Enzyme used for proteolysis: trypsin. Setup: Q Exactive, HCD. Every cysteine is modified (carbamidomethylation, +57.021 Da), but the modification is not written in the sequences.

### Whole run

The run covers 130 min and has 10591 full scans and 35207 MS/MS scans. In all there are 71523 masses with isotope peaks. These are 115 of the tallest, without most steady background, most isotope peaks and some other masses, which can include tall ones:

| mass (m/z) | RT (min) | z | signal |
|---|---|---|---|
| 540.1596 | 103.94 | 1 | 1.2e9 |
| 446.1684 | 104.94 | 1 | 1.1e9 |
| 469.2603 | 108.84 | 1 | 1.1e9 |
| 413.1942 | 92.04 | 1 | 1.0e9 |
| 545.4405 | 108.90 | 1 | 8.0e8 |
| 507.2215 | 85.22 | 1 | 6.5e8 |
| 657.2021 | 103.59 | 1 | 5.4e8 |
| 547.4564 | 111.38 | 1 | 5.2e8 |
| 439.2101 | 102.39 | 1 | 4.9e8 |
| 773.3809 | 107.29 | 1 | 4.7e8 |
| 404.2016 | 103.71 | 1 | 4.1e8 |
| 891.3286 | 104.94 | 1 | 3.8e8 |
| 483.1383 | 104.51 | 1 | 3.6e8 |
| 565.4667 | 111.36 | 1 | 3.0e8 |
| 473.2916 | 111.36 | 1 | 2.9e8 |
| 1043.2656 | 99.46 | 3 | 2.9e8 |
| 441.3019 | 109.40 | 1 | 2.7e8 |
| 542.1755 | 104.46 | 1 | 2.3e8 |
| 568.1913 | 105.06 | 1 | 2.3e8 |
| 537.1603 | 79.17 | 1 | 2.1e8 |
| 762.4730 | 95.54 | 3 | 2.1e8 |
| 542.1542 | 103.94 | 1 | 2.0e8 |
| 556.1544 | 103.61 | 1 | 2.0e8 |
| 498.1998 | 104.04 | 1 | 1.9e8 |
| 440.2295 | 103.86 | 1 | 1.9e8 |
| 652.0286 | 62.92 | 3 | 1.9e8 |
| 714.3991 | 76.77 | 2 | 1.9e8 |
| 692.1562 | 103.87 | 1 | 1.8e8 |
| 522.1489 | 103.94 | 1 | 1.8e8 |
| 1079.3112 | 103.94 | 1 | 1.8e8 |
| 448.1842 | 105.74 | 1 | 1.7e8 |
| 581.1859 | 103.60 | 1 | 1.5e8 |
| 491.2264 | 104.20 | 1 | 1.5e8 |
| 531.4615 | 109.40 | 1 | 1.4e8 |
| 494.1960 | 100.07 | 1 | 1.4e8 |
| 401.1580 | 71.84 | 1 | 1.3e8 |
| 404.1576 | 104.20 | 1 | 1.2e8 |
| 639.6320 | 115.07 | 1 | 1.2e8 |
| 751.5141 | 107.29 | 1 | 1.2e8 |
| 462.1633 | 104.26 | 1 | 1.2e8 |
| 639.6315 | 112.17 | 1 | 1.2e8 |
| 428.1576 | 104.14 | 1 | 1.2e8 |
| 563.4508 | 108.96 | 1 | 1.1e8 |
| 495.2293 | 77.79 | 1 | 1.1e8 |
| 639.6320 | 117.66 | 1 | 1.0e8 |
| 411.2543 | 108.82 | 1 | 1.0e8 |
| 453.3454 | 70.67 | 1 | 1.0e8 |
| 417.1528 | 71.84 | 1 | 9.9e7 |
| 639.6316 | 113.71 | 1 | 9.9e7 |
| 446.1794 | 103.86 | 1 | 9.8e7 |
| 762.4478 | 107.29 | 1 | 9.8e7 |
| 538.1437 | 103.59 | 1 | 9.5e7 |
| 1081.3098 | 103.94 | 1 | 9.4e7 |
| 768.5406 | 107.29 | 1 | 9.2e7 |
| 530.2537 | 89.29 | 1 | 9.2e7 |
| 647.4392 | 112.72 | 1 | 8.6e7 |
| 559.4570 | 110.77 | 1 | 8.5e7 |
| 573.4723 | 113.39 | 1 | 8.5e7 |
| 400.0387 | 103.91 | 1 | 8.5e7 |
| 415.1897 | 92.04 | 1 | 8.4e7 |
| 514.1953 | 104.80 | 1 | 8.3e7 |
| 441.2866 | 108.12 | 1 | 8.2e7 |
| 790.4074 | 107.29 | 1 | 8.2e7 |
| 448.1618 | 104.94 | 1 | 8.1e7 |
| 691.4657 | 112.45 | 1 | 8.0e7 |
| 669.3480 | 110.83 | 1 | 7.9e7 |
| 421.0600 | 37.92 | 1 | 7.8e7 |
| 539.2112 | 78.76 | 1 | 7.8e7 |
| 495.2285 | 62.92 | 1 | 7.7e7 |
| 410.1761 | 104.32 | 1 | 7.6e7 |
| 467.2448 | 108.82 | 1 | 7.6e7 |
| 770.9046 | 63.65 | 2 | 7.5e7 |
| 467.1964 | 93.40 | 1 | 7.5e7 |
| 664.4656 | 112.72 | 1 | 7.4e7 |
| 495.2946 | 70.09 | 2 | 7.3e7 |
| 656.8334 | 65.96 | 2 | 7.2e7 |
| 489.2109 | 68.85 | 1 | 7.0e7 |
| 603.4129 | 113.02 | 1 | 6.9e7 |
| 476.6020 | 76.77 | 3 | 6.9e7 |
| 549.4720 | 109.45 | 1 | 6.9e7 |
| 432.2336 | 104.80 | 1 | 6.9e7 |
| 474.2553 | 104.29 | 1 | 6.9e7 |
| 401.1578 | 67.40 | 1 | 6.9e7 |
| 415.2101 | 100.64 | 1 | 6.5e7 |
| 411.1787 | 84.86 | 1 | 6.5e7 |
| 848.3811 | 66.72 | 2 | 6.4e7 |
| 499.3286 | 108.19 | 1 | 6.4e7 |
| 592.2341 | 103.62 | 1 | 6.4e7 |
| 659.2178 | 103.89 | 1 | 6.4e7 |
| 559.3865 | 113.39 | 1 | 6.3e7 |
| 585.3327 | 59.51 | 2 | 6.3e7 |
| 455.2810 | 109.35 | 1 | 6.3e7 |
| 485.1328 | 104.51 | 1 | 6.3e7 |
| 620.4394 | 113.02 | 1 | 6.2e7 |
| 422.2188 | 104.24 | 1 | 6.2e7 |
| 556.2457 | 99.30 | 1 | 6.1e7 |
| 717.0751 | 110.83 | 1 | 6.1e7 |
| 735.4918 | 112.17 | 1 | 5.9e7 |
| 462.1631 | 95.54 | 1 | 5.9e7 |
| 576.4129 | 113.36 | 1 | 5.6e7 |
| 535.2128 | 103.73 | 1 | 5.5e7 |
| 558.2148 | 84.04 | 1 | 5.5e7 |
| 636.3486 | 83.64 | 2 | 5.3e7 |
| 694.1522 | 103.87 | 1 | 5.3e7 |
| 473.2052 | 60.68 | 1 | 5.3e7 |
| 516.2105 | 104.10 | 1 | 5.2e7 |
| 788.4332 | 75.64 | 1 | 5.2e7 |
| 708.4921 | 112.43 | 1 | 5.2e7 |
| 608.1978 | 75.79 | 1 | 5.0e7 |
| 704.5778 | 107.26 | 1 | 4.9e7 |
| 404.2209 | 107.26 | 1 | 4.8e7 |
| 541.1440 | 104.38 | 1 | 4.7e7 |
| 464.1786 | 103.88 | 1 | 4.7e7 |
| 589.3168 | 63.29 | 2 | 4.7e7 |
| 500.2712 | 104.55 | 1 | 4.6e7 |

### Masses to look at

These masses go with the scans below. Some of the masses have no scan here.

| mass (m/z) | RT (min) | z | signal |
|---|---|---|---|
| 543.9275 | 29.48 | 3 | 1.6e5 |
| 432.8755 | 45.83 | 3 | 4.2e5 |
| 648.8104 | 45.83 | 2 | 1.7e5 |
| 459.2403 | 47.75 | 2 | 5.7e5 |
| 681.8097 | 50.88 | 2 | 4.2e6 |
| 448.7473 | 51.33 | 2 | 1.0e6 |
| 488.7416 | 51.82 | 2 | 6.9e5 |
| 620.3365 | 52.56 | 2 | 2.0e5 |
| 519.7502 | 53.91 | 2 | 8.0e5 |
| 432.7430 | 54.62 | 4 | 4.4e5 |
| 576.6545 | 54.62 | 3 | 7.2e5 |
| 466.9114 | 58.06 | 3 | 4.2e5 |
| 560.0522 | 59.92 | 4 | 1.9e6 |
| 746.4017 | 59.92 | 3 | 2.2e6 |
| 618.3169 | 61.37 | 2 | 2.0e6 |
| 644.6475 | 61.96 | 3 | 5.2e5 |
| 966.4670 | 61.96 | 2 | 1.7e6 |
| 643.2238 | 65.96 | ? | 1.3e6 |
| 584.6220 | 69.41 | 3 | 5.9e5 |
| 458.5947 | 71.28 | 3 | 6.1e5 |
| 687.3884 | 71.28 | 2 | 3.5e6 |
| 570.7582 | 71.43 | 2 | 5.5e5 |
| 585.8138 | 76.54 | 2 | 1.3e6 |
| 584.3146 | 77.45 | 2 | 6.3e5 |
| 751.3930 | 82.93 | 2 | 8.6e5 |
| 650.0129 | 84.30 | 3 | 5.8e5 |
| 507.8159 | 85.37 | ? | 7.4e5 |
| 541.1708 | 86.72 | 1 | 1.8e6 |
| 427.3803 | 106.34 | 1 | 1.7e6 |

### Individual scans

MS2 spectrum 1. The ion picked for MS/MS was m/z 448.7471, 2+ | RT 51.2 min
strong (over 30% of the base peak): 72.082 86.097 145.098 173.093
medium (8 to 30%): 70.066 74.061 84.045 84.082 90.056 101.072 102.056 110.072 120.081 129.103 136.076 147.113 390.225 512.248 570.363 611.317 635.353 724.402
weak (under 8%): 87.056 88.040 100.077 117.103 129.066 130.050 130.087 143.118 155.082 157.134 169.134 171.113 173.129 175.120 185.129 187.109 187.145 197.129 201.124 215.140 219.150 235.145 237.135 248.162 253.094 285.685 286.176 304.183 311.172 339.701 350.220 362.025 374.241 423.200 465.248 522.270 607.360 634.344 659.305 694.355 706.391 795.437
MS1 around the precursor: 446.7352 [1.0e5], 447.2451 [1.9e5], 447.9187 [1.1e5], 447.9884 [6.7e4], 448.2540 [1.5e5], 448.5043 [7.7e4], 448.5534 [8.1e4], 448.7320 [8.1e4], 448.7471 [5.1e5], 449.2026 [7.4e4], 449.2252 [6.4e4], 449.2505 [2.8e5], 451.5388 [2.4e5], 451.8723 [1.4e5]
ID: TALVHDGLA 99%
Peak identities: Imm-V = 72.082, a1 = 74.061, Imm-L/I = 86.097, Imm-D = 88.040, y1 = 90.056, Imm-H = 110.072, int(GL-CO) = 143.118, a2 = 145.098, b2-H2O = 155.082, int(GL) = 171.113, b2 = 173.093, y2-H2O = 185.129, int(VH) = 237.135, int(HD) = 253.094, b3 = 286.176, int(LVH) = 350.220, int(HDGL) = 423.200, int(LVHD) = 465.248, y5 = 512.248, y6 = 611.317, b7 = 694.355, y7-H2O = 706.391, y7 = 724.402, y8 = 795.437

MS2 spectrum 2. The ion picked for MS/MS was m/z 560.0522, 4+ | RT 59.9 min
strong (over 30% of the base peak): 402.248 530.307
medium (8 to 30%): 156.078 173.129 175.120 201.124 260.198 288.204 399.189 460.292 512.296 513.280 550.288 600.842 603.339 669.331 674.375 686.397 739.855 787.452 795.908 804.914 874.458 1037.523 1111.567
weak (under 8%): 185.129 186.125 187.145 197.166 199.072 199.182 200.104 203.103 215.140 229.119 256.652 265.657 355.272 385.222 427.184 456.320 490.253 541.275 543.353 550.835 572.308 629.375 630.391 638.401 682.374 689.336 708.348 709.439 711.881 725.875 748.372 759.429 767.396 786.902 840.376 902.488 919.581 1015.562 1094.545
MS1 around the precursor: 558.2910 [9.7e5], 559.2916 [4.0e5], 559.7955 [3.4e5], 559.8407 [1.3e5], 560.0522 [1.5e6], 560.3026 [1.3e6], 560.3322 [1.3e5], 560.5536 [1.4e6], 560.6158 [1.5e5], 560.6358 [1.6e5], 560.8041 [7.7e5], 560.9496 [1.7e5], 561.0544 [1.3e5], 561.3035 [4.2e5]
ID: KLLTSSEDYGKDLTGVQNLR 99%
Peak identities: y1 = 175.120, int(GK) = 186.125, int(LT-CO) = 187.145, int(DL-CO) = 201.124, int(LT) = 215.140, int(DL) = 229.119, y4++ = 265.657, y2 = 288.204, b3 = 355.272, y3-NH3 = 385.222, y3 = 402.248, b4 = 456.320, y4-H2O = 512.296, y4-NH3 = 513.280, y4 = 530.307, b5 = 543.353, y11++ = 600.842, y5 = 629.375, b6 = 630.391, b12++ = 669.331, y12++ = 682.374, y6 = 686.397, b13++ = 725.875, b7 = 759.429, b14-H2O++ = 767.396, y7 = 787.452, b15-H2O++ = 795.908, b15++ = 804.914, b8 = 874.458, y9 = 1015.562, b9 = 1037.523, b10 = 1094.545

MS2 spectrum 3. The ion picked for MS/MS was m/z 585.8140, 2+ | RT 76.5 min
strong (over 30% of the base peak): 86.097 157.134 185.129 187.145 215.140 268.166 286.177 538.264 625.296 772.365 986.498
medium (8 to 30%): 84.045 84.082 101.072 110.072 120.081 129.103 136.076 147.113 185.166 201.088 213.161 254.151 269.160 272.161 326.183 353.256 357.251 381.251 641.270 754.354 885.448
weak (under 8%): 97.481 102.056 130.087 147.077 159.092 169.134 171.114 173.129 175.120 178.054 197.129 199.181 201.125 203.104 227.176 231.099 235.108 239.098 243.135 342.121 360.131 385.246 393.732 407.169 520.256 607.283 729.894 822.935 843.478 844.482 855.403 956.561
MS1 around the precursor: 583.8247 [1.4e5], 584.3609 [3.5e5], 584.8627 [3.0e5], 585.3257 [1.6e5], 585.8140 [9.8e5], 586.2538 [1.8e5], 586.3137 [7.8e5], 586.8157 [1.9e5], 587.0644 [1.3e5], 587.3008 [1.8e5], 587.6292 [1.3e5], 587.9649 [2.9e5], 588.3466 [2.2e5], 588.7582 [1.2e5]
ID: AITIFSPDGHL 99%
Peak identities: Imm-L/I = 86.097, Imm-H = 110.072, Imm-F = 120.081, a2 = 157.134, b2 = 185.129, int(IT-CO) = 187.145, int(IT-H2O) = 197.129, int(IT) = 215.140, int(FS) = 235.108, b3-H2O = 268.166, y2 = 269.160, b3 = 286.177, y3 = 326.183, b4-H2O = 381.251, int(PDGH) = 407.169, y5 = 538.264, y6-H2O = 607.283, y6 = 625.296, y7-H2O = 754.354, y7 = 772.365, y8 = 885.448, y9 = 986.498

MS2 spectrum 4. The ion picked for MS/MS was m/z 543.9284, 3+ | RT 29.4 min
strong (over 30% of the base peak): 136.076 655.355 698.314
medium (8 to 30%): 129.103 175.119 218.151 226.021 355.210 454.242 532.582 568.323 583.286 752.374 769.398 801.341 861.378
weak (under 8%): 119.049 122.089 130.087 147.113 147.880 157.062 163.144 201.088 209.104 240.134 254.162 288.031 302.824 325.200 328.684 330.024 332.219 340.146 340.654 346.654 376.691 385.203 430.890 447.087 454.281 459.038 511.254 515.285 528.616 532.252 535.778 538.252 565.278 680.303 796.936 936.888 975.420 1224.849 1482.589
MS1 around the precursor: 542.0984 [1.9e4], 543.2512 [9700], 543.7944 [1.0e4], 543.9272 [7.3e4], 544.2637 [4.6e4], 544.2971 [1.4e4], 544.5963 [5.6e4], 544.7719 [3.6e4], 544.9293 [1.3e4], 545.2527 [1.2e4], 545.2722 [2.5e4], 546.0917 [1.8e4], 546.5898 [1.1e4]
ID: RPAEEDYNSNVHAK 99%
Peak identities: y1-H2O = 129.103, y1-NH3 = 130.087, Imm-Y = 136.076, y1 = 147.113, int(AE) = 201.088, int(HA) = 209.104, y2 = 218.151, b2 = 254.162, b3 = 325.200, b6-H2O++ = 340.654, y3 = 355.210, y7-NH3++ = 376.691, y7++ = 385.203, b4 = 454.242, y4 = 454.281, precursor-NH3+++ = 538.252, b5-H2O = 565.278, y5 = 568.323, b5 = 583.286, y6 = 655.355, b6-H2O = 680.303, b6 = 698.314, y7-NH3 = 752.374, y7 = 769.398, b7 = 861.378, b8 = 975.420

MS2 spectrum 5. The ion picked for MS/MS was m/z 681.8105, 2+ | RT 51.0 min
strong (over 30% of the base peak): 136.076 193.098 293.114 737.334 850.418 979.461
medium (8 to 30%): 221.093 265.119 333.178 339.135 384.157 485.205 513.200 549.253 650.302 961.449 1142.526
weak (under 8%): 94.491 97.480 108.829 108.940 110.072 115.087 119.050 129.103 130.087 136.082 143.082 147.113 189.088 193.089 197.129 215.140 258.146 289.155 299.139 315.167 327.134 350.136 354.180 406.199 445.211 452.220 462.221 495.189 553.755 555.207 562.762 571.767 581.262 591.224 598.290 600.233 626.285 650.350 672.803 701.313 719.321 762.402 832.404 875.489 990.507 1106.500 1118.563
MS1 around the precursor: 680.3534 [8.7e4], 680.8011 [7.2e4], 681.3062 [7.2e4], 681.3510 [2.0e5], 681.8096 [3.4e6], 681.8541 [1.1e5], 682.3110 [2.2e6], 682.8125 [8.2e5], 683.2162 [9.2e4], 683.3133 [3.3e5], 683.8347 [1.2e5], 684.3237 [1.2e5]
ID: GYYEISTSQ(deam)GEK 99%
Peak identities: y1-H2O = 129.103, y1-NH3 = 130.087, Imm-Y = 136.076, y1 = 147.113, int(ST) = 189.088, a2 = 193.098, b2 = 221.093, y2-H2O = 258.146, int(YE-CO) = 265.119, int(YE) = 293.114, int(YY-CO) = 299.139, y3-H2O = 315.167, int(YY) = 327.134, y3 = 333.178, b3 = 384.157, int(YEI) = 406.199, y4 = 462.221, a4 = 485.205, b4-H2O = 495.189, b4 = 513.200, y5 = 549.253, y10-H2O++ = 562.762, y10++ = 571.767, a5 = 598.290, b5 = 626.285, y6 = 650.302, precursor-H2O++ = 672.803, y7-H2O = 719.321, y7 = 737.334, y8-H2O = 832.404, y8 = 850.418, y9-H2O = 961.449, y9 = 979.461, y10 = 1142.526

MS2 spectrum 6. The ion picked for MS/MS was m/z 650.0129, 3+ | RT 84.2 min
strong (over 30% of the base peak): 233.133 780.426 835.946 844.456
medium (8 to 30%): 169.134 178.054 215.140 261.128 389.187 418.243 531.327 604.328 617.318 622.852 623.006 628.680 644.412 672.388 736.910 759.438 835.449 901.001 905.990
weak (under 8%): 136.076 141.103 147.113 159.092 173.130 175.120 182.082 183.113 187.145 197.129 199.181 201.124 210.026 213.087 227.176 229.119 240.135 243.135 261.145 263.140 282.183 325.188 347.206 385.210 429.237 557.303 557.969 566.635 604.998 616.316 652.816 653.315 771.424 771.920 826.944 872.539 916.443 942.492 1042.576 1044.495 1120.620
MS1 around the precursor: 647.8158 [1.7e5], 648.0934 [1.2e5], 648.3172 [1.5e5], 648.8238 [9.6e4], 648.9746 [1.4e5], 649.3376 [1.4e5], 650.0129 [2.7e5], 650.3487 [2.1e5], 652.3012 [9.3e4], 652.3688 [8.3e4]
ID: M(ox)LQSEVSRLEDLLAATR 99%
Peak identities: y1 = 175.120, b2-CH4SO = 197.129, int(LL-CO) = 199.181, int(EV-CO) = 201.124, int(LE-CO) = 215.140, int(LL) = 227.176, int(EV) = 229.119, a2 = 233.133, int(LE) = 243.135, b2 = 261.128, b3-CH4SO = 325.188, y3 = 347.206, b3 = 389.187, y4 = 418.243, y5 = 531.327, y11++ = 622.852, precursor-CH4SO+++ = 628.680, y6 = 644.412, b11++ = 652.816, b11++ isotope = 653.315, y12++ = 672.388, y13++ = 736.910, y7 = 759.438, y14-H2O++ = 771.424, y14-NH3++ = 771.920, y14++ = 780.426, y15-H2O++ = 835.449, y15-NH3++ = 835.946, y15++ = 844.456, y16++ = 901.001

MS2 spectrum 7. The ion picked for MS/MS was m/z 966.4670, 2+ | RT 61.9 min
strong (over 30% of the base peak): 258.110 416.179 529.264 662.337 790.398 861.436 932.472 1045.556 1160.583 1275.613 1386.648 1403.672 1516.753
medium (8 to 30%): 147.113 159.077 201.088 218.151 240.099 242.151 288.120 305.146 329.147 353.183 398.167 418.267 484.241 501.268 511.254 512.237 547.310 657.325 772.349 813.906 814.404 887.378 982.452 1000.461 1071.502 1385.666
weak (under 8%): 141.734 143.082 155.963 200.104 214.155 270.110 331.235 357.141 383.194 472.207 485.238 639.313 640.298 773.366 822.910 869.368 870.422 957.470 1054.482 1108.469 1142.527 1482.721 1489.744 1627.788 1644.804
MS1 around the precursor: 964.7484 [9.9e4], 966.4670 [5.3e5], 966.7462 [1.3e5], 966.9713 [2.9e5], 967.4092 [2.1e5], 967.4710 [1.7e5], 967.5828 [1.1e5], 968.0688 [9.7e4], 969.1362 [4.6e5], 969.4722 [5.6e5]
ID: SAEQLQDDLAAQDESIAK 99%
Peak identities: int(AA) = 143.082, y1 = 147.113, b2 = 159.077, int(AQ) = 200.104, int(AE) = 201.088, int(QL-CO) = 214.155, y2 = 218.151, int(EQ-H2O) = 240.099, int(QL) = 242.151, int(EQ) = 258.110, b3-H2O = 270.110, b3 = 288.120, int(AEQ) = 329.147, y3 = 331.235, b4-H2O = 398.167, b4 = 416.179, y4 = 418.267, int(LQDD) = 472.207, int(QLQD) = 485.238, a5 = 501.268, b5-H2O = 511.254, b5-NH3 = 512.237, b5 = 529.264, y5 = 547.310, b6-H2O = 639.313, b6-NH3 = 640.298, b6 = 657.325, y6 = 662.337, b7 = 772.349, y7-NH3 = 773.366, y7 = 790.398, y15-H2O++ = 813.906, y15-NH3++ = 814.404, y15++ = 822.910, y8 = 861.436, b8-H2O = 869.368, b8 = 887.378, y9 = 932.472, precursor-H2O++ = 957.470, b9-H2O = 982.452, b9 = 1000.461, y10 = 1045.556, b10-NH3 = 1054.482, b10 = 1071.502, b11 = 1142.527, y11 = 1160.583, y12 = 1275.613, y13-H2O = 1385.666, y13-NH3 = 1386.648, y13 = 1403.672, y14 = 1516.753, y15-NH3 = 1627.788, y15 = 1644.804

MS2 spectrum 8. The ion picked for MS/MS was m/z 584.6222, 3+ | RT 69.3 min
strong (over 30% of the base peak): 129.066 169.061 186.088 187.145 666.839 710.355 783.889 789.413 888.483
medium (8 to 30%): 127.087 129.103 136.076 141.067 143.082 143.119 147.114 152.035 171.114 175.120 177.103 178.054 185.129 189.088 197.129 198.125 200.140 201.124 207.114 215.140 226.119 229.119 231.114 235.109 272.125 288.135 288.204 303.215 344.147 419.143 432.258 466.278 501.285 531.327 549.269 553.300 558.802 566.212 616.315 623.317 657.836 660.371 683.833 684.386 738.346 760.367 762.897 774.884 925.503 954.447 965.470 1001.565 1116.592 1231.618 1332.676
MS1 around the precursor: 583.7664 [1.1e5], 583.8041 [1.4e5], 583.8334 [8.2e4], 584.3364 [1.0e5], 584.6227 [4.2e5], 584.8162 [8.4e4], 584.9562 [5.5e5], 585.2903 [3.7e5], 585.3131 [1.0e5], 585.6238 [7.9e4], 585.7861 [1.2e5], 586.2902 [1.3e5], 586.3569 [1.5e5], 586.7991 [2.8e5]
ID: GQFSTDDLVEEVEKR 99%
Peak identities: b2-NH3 = 169.061, y1 = 175.120, b2 = 186.088, int(ST) = 189.088, int(DL-CO) = 201.124, int(FS-CO) = 207.114, int(DL) = 229.119, int(FS) = 235.109, y2 = 303.215, int(DDL) = 344.147, int(STDD) = 419.143, y3 = 432.258, y8++ = 501.285, y4 = 531.327, y9++ = 558.802, y10++ = 616.315, y11-H2O++ = 657.836, y5 = 660.371, y11++ = 666.839, y12++ = 710.355, y13-H2O++ = 774.884, y13++ = 783.889, y6 = 789.413, y7 = 888.483, y8 = 1001.565, y9 = 1116.592, y10 = 1231.618, y11 = 1332.676

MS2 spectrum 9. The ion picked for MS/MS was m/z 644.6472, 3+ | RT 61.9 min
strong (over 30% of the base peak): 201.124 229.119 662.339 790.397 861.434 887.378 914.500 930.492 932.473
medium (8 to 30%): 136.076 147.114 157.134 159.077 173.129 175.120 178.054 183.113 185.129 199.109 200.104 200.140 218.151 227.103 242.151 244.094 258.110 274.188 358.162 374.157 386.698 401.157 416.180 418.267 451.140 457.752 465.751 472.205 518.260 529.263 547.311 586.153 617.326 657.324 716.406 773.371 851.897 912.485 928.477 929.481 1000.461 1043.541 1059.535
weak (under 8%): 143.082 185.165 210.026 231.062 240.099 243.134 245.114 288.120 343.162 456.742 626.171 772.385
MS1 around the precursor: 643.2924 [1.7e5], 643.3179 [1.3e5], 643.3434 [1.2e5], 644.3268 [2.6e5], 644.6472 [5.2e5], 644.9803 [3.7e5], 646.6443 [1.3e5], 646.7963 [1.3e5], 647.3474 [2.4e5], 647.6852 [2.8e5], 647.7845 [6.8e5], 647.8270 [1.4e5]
The same neutral mass as scan 7, in a different charge state and at about the same time. Recurring here: scan 7's y1, y2, y4, y5, y6, y7, y8 and y9.
ID: SAEQLQDDLAAQDESIAK 99%
Peak identities: int(AA) = 143.082, y1 = 147.114, int(LA-CO) = 157.134, b2 = 159.077, int(LA) = 185.129, int(AQ) = 200.104, y2-H2O = 200.140, y2-NH3 = 201.124, y2 = 218.151, int(DL) = 229.119, int(DD) = 231.062, int(EQ-H2O) = 240.099, int(QL) = 242.151, int(QD) = 244.094, int(EQ) = 258.110, b3 = 288.120, y7-H2O++ = 386.698, b4 = 416.180, y4 = 418.267, int(LQDD) = 472.205, b5 = 529.263, y5 = 547.311, b6 = 657.324, y6 = 662.339, y7-H2O = 772.385, y7-NH3 = 773.371, y7 = 790.397, y8 = 861.434, b8 = 887.378, y9 = 932.473, b9 = 1000.461

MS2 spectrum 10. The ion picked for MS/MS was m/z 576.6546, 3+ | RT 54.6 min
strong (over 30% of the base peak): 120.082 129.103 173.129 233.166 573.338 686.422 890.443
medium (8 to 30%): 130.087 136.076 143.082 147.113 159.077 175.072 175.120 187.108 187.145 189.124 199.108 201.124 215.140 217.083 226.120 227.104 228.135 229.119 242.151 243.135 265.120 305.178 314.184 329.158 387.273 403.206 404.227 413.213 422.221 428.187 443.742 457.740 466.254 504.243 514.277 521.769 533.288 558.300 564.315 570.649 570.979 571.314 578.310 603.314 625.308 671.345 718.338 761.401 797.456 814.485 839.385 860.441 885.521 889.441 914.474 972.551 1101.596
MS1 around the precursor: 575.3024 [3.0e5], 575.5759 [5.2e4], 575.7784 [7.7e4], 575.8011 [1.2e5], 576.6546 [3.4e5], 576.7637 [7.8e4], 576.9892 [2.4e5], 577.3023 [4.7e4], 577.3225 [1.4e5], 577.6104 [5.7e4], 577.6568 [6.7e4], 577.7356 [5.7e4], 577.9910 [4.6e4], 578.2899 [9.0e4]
ID: RGDGKIESAQLGEVLR 99%
Peak identities: y1 = 175.120, b6-H2O++ = 305.178, b6++ = 314.184, b3 = 329.158, y3 = 387.273, b8-H2O++ = 413.213, b8++ = 422.221, b9++ = 457.740, b5 = 514.277, b10++ = 521.769, precursor-H2O+++ = 570.649, precursor-NH3+++ = 570.979, precursor-NH3+++ isotope = 571.314, y5 = 573.338, b11++ = 578.310, b13++ = 671.345, y6 = 686.422, y7-NH3 = 797.456, y7 = 814.485, y8 = 885.521, b9 = 914.474, y9 = 972.551, y10 = 1101.596

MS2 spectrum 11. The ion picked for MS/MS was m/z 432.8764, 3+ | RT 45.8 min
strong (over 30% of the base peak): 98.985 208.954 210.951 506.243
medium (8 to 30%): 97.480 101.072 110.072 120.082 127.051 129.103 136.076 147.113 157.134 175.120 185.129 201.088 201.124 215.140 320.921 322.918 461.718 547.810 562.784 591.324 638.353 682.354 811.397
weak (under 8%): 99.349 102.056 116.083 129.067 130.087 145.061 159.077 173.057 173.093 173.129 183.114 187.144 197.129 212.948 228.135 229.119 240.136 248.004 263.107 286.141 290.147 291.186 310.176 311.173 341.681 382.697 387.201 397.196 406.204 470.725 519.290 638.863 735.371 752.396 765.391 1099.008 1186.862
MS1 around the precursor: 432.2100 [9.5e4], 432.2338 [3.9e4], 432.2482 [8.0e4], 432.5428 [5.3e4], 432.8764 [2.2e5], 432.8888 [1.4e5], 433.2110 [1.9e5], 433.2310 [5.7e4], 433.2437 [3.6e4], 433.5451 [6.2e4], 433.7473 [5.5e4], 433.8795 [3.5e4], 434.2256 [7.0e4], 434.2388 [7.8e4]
ID: GDLAEEYTKDR 99%
Peak identities: Imm-E = 102.056, Imm-Y = 136.076, a2 = 145.061, b2 = 173.057, y1 = 175.120, b3 = 286.141, y2 = 290.147, y5++ = 341.681, y6-H2O++ = 397.196, y6++ = 406.204, y7-H2O++ = 461.718, y7++ = 470.725, y8++ = 506.243, y4 = 519.290, y9++ = 562.784, y5 = 682.354, y6 = 811.397

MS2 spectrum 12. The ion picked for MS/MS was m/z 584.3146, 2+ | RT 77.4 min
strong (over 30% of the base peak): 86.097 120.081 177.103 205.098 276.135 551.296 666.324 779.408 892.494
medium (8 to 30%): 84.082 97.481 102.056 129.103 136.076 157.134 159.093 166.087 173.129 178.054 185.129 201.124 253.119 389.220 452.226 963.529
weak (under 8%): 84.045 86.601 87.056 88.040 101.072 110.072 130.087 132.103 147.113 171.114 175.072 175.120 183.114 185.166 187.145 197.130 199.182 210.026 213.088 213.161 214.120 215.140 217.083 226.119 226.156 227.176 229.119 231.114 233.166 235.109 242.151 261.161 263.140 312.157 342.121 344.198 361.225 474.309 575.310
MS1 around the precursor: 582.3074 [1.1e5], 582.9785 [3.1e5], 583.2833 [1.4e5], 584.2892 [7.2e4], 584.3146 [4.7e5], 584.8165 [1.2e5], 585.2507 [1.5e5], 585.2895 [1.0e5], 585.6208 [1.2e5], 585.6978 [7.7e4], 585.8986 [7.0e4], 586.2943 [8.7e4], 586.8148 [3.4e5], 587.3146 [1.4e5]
ID: GFAILDVNYR 99%
Peak identities: Imm-L/I = 86.097, Imm-N = 87.056, Imm-D = 88.040, Imm-F = 120.081, Imm-Y = 136.076, int(AI-CO) = 157.134, y1 = 175.120, a2 = 177.103, int(AI) = 185.129, int(IL-CO) = 199.182, int(LD-CO) = 201.124, b2 = 205.098, int(VN) = 214.120, int(IL) = 227.176, int(LD) = 229.119, b3 = 276.135, a4 = 361.225, b4 = 389.220, y3 = 452.226, y4 = 551.296, precursor-H2O++ = 575.310, y5 = 666.324, y6 = 779.408, y7 = 892.494, y8 = 963.529

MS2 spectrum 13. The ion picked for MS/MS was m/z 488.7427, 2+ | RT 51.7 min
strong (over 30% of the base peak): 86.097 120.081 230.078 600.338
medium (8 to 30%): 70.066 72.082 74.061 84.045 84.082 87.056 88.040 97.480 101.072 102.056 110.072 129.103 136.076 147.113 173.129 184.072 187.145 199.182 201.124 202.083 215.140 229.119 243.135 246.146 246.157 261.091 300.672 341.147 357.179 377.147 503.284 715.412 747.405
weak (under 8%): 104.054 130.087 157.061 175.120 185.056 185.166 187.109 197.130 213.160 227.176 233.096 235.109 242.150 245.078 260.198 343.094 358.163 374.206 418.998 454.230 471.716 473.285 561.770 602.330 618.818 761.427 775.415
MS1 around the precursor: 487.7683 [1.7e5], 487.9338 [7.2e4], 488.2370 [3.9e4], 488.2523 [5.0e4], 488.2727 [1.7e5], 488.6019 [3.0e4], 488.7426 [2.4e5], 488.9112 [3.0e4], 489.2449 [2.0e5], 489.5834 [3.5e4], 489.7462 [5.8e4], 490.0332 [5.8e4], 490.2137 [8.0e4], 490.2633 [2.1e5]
ID: NDFPDQIK 95%
Peak identities: Imm-P = 70.066, Imm-Q-NH3 = 84.045, Imm-K-NH3 = 84.082, Imm-L/I = 86.097, a1 = 87.056, Imm-D = 88.040, Imm-Q = 101.072, Imm-F = 120.081, y1-H2O = 129.103, y1-NH3 = 130.087, y1 = 147.113, a2 = 202.083, b2 = 230.078, int(QI) = 242.150, y2 = 260.198, y5++ = 300.672, int(PDQ) = 341.147, int(DQI) = 357.179, y6++ = 374.206, b3 = 377.147, int(PDQI) = 454.230, y4 = 503.284, y5 = 600.338, y6 = 747.405

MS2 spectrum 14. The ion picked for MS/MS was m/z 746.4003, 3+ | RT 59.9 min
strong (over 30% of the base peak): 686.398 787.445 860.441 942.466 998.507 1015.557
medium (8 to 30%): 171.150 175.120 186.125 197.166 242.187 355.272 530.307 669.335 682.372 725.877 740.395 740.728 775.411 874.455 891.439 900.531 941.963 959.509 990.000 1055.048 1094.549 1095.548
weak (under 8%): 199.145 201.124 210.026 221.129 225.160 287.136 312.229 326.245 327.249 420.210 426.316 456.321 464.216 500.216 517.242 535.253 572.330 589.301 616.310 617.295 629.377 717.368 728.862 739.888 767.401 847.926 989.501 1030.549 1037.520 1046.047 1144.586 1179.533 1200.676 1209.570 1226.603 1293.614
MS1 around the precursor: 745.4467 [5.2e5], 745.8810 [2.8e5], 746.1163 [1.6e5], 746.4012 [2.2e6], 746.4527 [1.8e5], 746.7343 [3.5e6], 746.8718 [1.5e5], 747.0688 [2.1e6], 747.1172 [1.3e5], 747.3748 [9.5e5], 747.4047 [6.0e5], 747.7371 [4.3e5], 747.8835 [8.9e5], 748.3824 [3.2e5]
Same neutral mass as scan 2, at another charge and at about the same time. Shared peaks include scan 2's b13++, y1, y4, y5, y6, y7, y9 and y12++.
ID: KLLTSSEDYGKDLTGVQNLR 99%
Peak identities: y1 = 175.120, int(GK) = 186.125, b2-NH3 = 225.160, b2 = 242.187, b3 = 355.272, b4 = 456.321, int(DYGK) = 464.216, y4 = 530.307, y10++ = 572.330, y5 = 629.377, b12++ = 669.335, y12++ = 682.372, y6 = 686.398, b13-NH3++ = 717.368, b13++ = 725.877, y13++ = 739.888, precursor-H2O+++ = 740.395, precursor-NH3+++ = 740.728, b14-H2O++ = 767.401, y7 = 787.445, y15++ = 847.926, b8 = 874.455, y16++ = 891.439, y8 = 900.531, y17++ = 941.963, y17++ isotope = 942.466, y18-H2O++ = 989.501, y18-NH3++ = 990.000, y18++ = 998.507, y9 = 1015.557, b9 = 1037.520, y19-H2O++ = 1046.047, y19++ = 1055.048, b10 = 1094.549, b10 isotope = 1095.548, y11 = 1200.676

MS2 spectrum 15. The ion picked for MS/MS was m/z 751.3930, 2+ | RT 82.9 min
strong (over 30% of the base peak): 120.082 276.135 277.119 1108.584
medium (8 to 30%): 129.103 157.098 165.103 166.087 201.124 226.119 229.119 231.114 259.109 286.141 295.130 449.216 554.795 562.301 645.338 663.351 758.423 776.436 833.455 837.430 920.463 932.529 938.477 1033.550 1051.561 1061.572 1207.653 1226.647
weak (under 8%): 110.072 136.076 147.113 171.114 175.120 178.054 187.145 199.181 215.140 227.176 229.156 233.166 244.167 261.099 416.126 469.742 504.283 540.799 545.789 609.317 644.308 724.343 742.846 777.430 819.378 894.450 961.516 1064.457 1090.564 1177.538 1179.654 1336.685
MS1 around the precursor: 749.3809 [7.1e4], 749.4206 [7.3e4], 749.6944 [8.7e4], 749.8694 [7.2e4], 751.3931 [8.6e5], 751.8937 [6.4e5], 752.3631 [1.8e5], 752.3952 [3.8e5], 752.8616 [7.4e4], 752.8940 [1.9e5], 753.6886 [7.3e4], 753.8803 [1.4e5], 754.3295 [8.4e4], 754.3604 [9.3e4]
ID: FQPVHDLTIGVEF 99%
Peak identities: Imm-H = 110.072, Imm-F = 120.082, int(GV-CO) = 129.103, int(GV) = 157.098, y1 = 166.087, int(IG) = 171.114, int(LT-CO) = 187.145, int(DL-CO) = 201.124, int(LT) = 215.140, int(QP) = 226.119, int(DL) = 229.119, b2-NH3 = 259.109, b2 = 276.135, y2-H2O = 277.119, int(GVE) = 286.141, y2 = 295.130, int(PVHD) = 449.216, b8++ = 469.742, b10-H2O++ = 545.789, b10++ = 554.795, int(PVHDL) = 562.301, b5 = 609.317, int(PVHDLT) = 663.351, b6 = 724.343, b7 = 837.430, b8-H2O = 920.463, b8 = 938.477, b9-H2O = 1033.550, b9 = 1051.561, b10-H2O = 1090.564, b10 = 1108.584, a11 = 1179.654, b11 = 1207.653, y11 = 1226.647, b12 = 1336.685

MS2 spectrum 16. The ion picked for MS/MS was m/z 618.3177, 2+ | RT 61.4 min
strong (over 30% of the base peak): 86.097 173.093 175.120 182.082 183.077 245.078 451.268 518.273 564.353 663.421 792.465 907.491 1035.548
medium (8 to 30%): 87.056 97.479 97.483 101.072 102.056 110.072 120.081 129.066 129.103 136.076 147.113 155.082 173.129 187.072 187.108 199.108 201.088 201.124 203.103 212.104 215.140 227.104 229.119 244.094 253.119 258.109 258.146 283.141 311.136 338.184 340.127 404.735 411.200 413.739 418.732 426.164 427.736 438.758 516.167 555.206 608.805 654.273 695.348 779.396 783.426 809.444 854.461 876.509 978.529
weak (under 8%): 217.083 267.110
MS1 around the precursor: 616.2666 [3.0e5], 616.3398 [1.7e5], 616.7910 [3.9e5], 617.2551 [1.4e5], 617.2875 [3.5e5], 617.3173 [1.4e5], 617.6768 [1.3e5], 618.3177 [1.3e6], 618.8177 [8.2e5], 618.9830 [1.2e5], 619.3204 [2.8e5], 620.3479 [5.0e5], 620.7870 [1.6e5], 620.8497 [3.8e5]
ID: EAGADEVILYR 99%
Peak identities: Imm-L/I = 86.097, int(AG-CO) = 101.072, a1 = 102.056, int(AG) = 129.066, Imm-Y = 136.076, a2 = 173.093, y1 = 175.120, b2-H2O = 183.077, int(AD) = 187.072, b2 = 201.088, int(EV-CO) = 201.124, int(DE-CO) = 217.083, int(EV) = 229.119, int(GAD) = 244.094, int(DE) = 245.078, b3 = 258.109, b4-H2O = 311.136, y2 = 338.184, b5-H2O = 426.164, y3 = 451.268, b6-H2O = 555.206, y4 = 564.353, b7-H2O = 654.273, y5 = 663.421, y6 = 792.465, y7 = 907.491, y8 = 978.529, y9 = 1035.548

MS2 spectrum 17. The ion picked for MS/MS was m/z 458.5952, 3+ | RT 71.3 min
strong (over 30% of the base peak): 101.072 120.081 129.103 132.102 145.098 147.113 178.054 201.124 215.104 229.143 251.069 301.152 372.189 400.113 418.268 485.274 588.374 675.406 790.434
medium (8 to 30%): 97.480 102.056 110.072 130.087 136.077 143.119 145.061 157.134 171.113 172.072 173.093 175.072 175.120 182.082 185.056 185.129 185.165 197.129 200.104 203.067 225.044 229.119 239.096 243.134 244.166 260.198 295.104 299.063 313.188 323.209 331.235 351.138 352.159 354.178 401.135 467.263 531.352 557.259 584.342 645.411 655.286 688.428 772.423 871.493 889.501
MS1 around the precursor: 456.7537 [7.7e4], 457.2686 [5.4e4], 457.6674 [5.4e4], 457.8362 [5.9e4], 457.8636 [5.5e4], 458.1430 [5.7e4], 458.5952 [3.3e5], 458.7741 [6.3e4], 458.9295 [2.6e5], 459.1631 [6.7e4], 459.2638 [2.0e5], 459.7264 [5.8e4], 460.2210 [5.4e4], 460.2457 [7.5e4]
ID: TAQAIVDSGLSALK 99%
Peak identities: Imm-Q = 101.072, y1-H2O = 129.103, y1-NH3 = 130.087, int(GL-CO) = 143.119, int(SG) = 145.061, a2 = 145.098, y1 = 147.113, int(AI-CO) = 157.134, int(GL) = 171.113, b2 = 173.093, int(DS-CO) = 175.072, int(DS-H2O) = 185.056, int(AI) = 185.129, int(AQ) = 200.104, y4-NH3++ = 201.124, int(DS) = 203.067, int(VD) = 215.104, y2 = 260.198, b3 = 301.152, int(QAI) = 313.188, y3 = 331.235, b4-H2O = 354.178, b4 = 372.189, y4 = 418.268, b5-H2O = 467.263, b5 = 485.274, y5 = 531.352, b6 = 584.342, y6 = 588.374, y7 = 675.406, y8-H2O = 772.423, y8 = 790.434, y9-H2O = 871.493, y9 = 889.501

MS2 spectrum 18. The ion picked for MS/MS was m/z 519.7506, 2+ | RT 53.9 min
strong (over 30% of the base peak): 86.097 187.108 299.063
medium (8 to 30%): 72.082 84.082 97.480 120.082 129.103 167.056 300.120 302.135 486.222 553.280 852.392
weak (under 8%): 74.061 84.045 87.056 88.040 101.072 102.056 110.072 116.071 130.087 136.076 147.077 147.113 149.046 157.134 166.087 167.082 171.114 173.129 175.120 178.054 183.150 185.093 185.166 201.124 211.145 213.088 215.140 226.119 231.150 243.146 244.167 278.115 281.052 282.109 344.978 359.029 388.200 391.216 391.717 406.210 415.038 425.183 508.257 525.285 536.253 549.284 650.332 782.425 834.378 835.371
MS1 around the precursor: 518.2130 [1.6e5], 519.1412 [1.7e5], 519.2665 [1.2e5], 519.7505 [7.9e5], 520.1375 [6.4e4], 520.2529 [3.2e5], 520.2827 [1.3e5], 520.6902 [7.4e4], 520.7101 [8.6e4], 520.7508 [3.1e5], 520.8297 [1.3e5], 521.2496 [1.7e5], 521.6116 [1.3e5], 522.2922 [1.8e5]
ID: KNYFPSDPA 99%
Peak identities: Imm-K-NH3 = 84.082, Imm-N = 87.056, Imm-D = 88.040, Imm-F = 120.082, Imm-Y = 136.076, int(PS-H2O) = 167.082, int(PS) = 185.093, y2 = 187.108, int(DP) = 213.088, b2-NH3 = 226.119, b2 = 243.146, int(NY) = 278.115, int(PSD-H2O) = 282.109, int(PSD) = 300.120, y3 = 302.135, b3-H2O = 388.200, b3 = 406.210, int(NYF) = 425.183, y5 = 486.222, a4 = 525.285, b4-NH3 = 536.253, b4 = 553.280, b5 = 650.332, b7-H2O = 834.378, b7-NH3 = 835.371, b7 = 852.392

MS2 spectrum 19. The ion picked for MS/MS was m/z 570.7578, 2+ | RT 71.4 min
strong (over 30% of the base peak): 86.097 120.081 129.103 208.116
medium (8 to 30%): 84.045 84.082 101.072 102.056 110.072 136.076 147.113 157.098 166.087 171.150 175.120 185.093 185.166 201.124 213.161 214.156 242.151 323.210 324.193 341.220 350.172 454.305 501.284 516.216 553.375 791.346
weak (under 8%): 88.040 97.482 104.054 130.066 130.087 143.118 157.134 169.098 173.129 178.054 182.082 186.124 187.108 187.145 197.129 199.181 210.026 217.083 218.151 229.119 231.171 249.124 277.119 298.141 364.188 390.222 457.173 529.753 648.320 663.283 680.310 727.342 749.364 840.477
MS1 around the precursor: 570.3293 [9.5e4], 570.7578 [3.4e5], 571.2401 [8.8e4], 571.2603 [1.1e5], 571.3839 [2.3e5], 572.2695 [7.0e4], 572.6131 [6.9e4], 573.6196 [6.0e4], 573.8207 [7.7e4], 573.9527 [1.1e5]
ID: APEAM(ox)FQPSF 75% / something unlisted 25%
Peak identities: Imm-E-H2O = 84.045, Imm-Q = 101.072, Imm-E = 102.056, Imm-M = 104.054, Imm-F = 120.081, y1 = 166.087, b2 = 169.098, b3 = 298.141, y3 = 350.172, b5 = 516.216, b6 = 663.283, b7-CH4SO = 727.342, b7 = 791.346

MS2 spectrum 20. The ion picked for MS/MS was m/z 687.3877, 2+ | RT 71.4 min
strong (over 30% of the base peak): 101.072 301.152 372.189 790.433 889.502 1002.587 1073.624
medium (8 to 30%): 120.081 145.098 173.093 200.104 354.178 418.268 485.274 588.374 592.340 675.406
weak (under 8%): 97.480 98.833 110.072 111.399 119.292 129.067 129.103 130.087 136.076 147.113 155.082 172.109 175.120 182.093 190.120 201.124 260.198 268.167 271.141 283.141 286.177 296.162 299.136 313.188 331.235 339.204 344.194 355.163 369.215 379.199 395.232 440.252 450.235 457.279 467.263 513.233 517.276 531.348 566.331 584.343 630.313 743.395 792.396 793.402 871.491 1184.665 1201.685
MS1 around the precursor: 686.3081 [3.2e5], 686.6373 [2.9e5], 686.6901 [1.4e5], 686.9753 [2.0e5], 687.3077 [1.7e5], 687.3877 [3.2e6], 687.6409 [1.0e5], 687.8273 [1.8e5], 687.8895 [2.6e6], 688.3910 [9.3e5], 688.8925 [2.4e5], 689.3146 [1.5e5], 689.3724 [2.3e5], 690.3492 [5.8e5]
The same neutral mass as scan 17, at another charge and at about the same time. The peaks in common include scan 17's y2, y3, y4, y5, y6, y7, y8 and y9.
ID: TAQAIVDSGLSALK 99%
Peak identities: Imm-Q = 101.072, y1-H2O = 129.103, y1-NH3 = 130.087, a2 = 145.098, y1 = 147.113, b2-H2O = 155.082, int(AQ-CO) = 172.109, b2 = 173.093, int(AQ) = 200.104, int(LS) = 201.124, y2 = 260.198, int(AQA) = 271.141, b3-H2O = 283.141, b3 = 301.152, int(QAI) = 313.188, y3 = 331.235, a4 = 344.194, b4-H2O = 354.178, b4-NH3 = 355.163, b4 = 372.189, y4 = 418.268, a5 = 457.279, b5-H2O = 467.263, b5 = 485.274, y5 = 531.348, b6-H2O = 566.331, b6 = 584.343, y6 = 588.374, y12-H2O++ = 592.340, y7 = 675.406, y8 = 790.433, y9-H2O = 871.491, y9 = 889.502, y10 = 1002.587, y11 = 1073.624, y12-NH3 = 1184.665, y12 = 1201.685

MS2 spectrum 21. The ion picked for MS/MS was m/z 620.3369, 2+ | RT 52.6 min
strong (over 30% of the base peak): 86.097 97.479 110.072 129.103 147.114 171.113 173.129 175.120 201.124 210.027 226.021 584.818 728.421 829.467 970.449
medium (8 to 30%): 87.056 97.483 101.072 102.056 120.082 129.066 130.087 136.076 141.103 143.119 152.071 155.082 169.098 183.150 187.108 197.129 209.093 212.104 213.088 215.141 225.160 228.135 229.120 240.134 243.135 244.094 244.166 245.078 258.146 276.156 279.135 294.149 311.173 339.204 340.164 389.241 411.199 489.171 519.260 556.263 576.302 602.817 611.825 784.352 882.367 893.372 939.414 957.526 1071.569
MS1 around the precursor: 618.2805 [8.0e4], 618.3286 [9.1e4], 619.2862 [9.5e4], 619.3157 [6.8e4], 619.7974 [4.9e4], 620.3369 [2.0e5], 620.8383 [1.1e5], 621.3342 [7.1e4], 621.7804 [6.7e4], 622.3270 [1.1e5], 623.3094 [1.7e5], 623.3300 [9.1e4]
ID: APNQTPELLEK 99%
Peak identities: Imm-L/I = 86.097, Imm-N = 87.056, Imm-Q = 101.072, Imm-E = 102.056, y1-H2O = 129.103, y1-NH3 = 130.087, a2 = 141.103, y1 = 147.114, b2 = 169.098, y2-H2O = 258.146, y2 = 276.156, int(PNQ) = 340.164, y3 = 389.241, b4 = 411.199, y10-NH3++ = 576.302, y10++ = 584.818, precursor-NH3++ = 611.825, y6 = 728.421, y7 = 829.467, y8 = 957.526, y9 = 1071.569

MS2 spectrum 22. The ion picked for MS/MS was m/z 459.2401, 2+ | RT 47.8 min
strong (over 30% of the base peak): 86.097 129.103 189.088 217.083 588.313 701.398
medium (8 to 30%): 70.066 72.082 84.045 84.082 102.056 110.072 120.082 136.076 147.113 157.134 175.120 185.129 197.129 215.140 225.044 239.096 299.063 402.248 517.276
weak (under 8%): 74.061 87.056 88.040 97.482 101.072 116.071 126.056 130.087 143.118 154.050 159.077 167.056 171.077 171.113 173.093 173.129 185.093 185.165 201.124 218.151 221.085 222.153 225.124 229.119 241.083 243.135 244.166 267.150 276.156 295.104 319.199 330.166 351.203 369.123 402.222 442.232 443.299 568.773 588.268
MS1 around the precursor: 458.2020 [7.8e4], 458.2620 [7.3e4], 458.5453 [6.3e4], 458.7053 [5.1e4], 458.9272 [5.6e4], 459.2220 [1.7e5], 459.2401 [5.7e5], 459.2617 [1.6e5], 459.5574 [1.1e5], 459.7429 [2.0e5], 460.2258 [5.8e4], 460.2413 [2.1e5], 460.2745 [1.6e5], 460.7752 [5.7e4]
ID: SELADLNR 95%
Peak identities: Imm-E-H2O = 84.045, Imm-L/I = 86.097, Imm-N = 87.056, Imm-D = 88.040, Imm-E = 102.056, int(LA-CO) = 157.134, y1 = 175.120, int(LA) = 185.129, a2 = 189.088, int(DL-CO) = 201.124, int(EL-CO) = 215.140, b2 = 217.083, int(EL-H2O) = 225.124, int(DL) = 229.119, int(EL) = 243.135, b3 = 330.166, y6++ = 351.203, y3 = 402.248, y4 = 517.276, y5 = 588.313, y6 = 701.398

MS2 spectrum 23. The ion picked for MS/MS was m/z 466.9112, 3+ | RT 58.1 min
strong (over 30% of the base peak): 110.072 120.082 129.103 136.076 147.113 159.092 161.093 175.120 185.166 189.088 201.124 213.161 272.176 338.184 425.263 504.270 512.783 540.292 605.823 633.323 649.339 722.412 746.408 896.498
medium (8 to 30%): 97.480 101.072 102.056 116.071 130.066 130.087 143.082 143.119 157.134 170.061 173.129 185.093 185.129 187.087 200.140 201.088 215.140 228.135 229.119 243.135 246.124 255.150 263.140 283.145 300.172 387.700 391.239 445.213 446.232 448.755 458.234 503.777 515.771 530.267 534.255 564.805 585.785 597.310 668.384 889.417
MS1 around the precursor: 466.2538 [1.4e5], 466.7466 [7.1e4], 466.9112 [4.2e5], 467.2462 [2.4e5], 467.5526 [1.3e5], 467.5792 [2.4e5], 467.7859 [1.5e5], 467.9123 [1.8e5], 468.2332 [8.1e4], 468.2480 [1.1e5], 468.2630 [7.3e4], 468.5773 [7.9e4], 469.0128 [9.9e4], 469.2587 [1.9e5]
ID: TSWQDLKDHLR 99%
Peak identities: Imm-Q = 101.072, Imm-H = 110.072, Imm-W = 159.092, a2 = 161.093, y1 = 175.120, b2 = 189.088, y6++ = 391.239, y3 = 425.263, y7++ = 448.755, y8-H2O++ = 503.777, y8-NH3++ = 504.270, y8++ = 512.783, y4 = 540.292, y9-NH3++ = 597.310, y9++ = 605.823, y10++ = 649.339, y5 = 668.384, y7 = 896.498

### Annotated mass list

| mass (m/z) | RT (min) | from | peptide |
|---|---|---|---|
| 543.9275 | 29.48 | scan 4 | RPAEEDYNSNVHAK |
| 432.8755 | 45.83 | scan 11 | GDLAEEYTKDR |
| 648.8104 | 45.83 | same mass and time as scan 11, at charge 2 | GDLAEEYTKDR |
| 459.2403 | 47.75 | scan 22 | SELADLNR |
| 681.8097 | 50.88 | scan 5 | GYYEISTSQ(deam)GEK |
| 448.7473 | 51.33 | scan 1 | TALVHDGLA |
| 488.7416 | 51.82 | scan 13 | NDFPDQIK |
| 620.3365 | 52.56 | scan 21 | APNQTPELLEK |
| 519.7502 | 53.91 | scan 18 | KNYFPSDPA |
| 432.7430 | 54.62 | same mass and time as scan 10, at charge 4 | RGDGKIESAQLGEVLR |
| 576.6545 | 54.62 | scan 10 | RGDGKIESAQLGEVLR |
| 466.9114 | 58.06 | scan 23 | TSWQDLKDHLR |
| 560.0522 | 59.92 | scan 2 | KLLTSSEDYGKDLTGVQNLR |
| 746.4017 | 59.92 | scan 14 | KLLTSSEDYGKDLTGVQNLR |
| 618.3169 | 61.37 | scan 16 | EAGADEVILYR |
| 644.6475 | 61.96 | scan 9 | SAEQLQDDLAAQDESIAK |
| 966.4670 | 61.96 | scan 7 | SAEQLQDDLAAQDESIAK |
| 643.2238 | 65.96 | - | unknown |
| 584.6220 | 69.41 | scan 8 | GQFSTDDLVEEVEKR |
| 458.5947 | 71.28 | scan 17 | TAQAIVDSGLSALK |
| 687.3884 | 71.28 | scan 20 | TAQAIVDSGLSALK |
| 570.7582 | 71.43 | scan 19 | APEAM(ox)FQPSF (uncertain) |
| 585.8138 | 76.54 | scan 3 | AITIFSPDGHL |
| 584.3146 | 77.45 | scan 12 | GFAILDVNYR |
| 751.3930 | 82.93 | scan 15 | FQPVHDLTIGVEF |
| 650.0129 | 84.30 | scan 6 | M(ox)LQSEVSRLEDLLAATR |
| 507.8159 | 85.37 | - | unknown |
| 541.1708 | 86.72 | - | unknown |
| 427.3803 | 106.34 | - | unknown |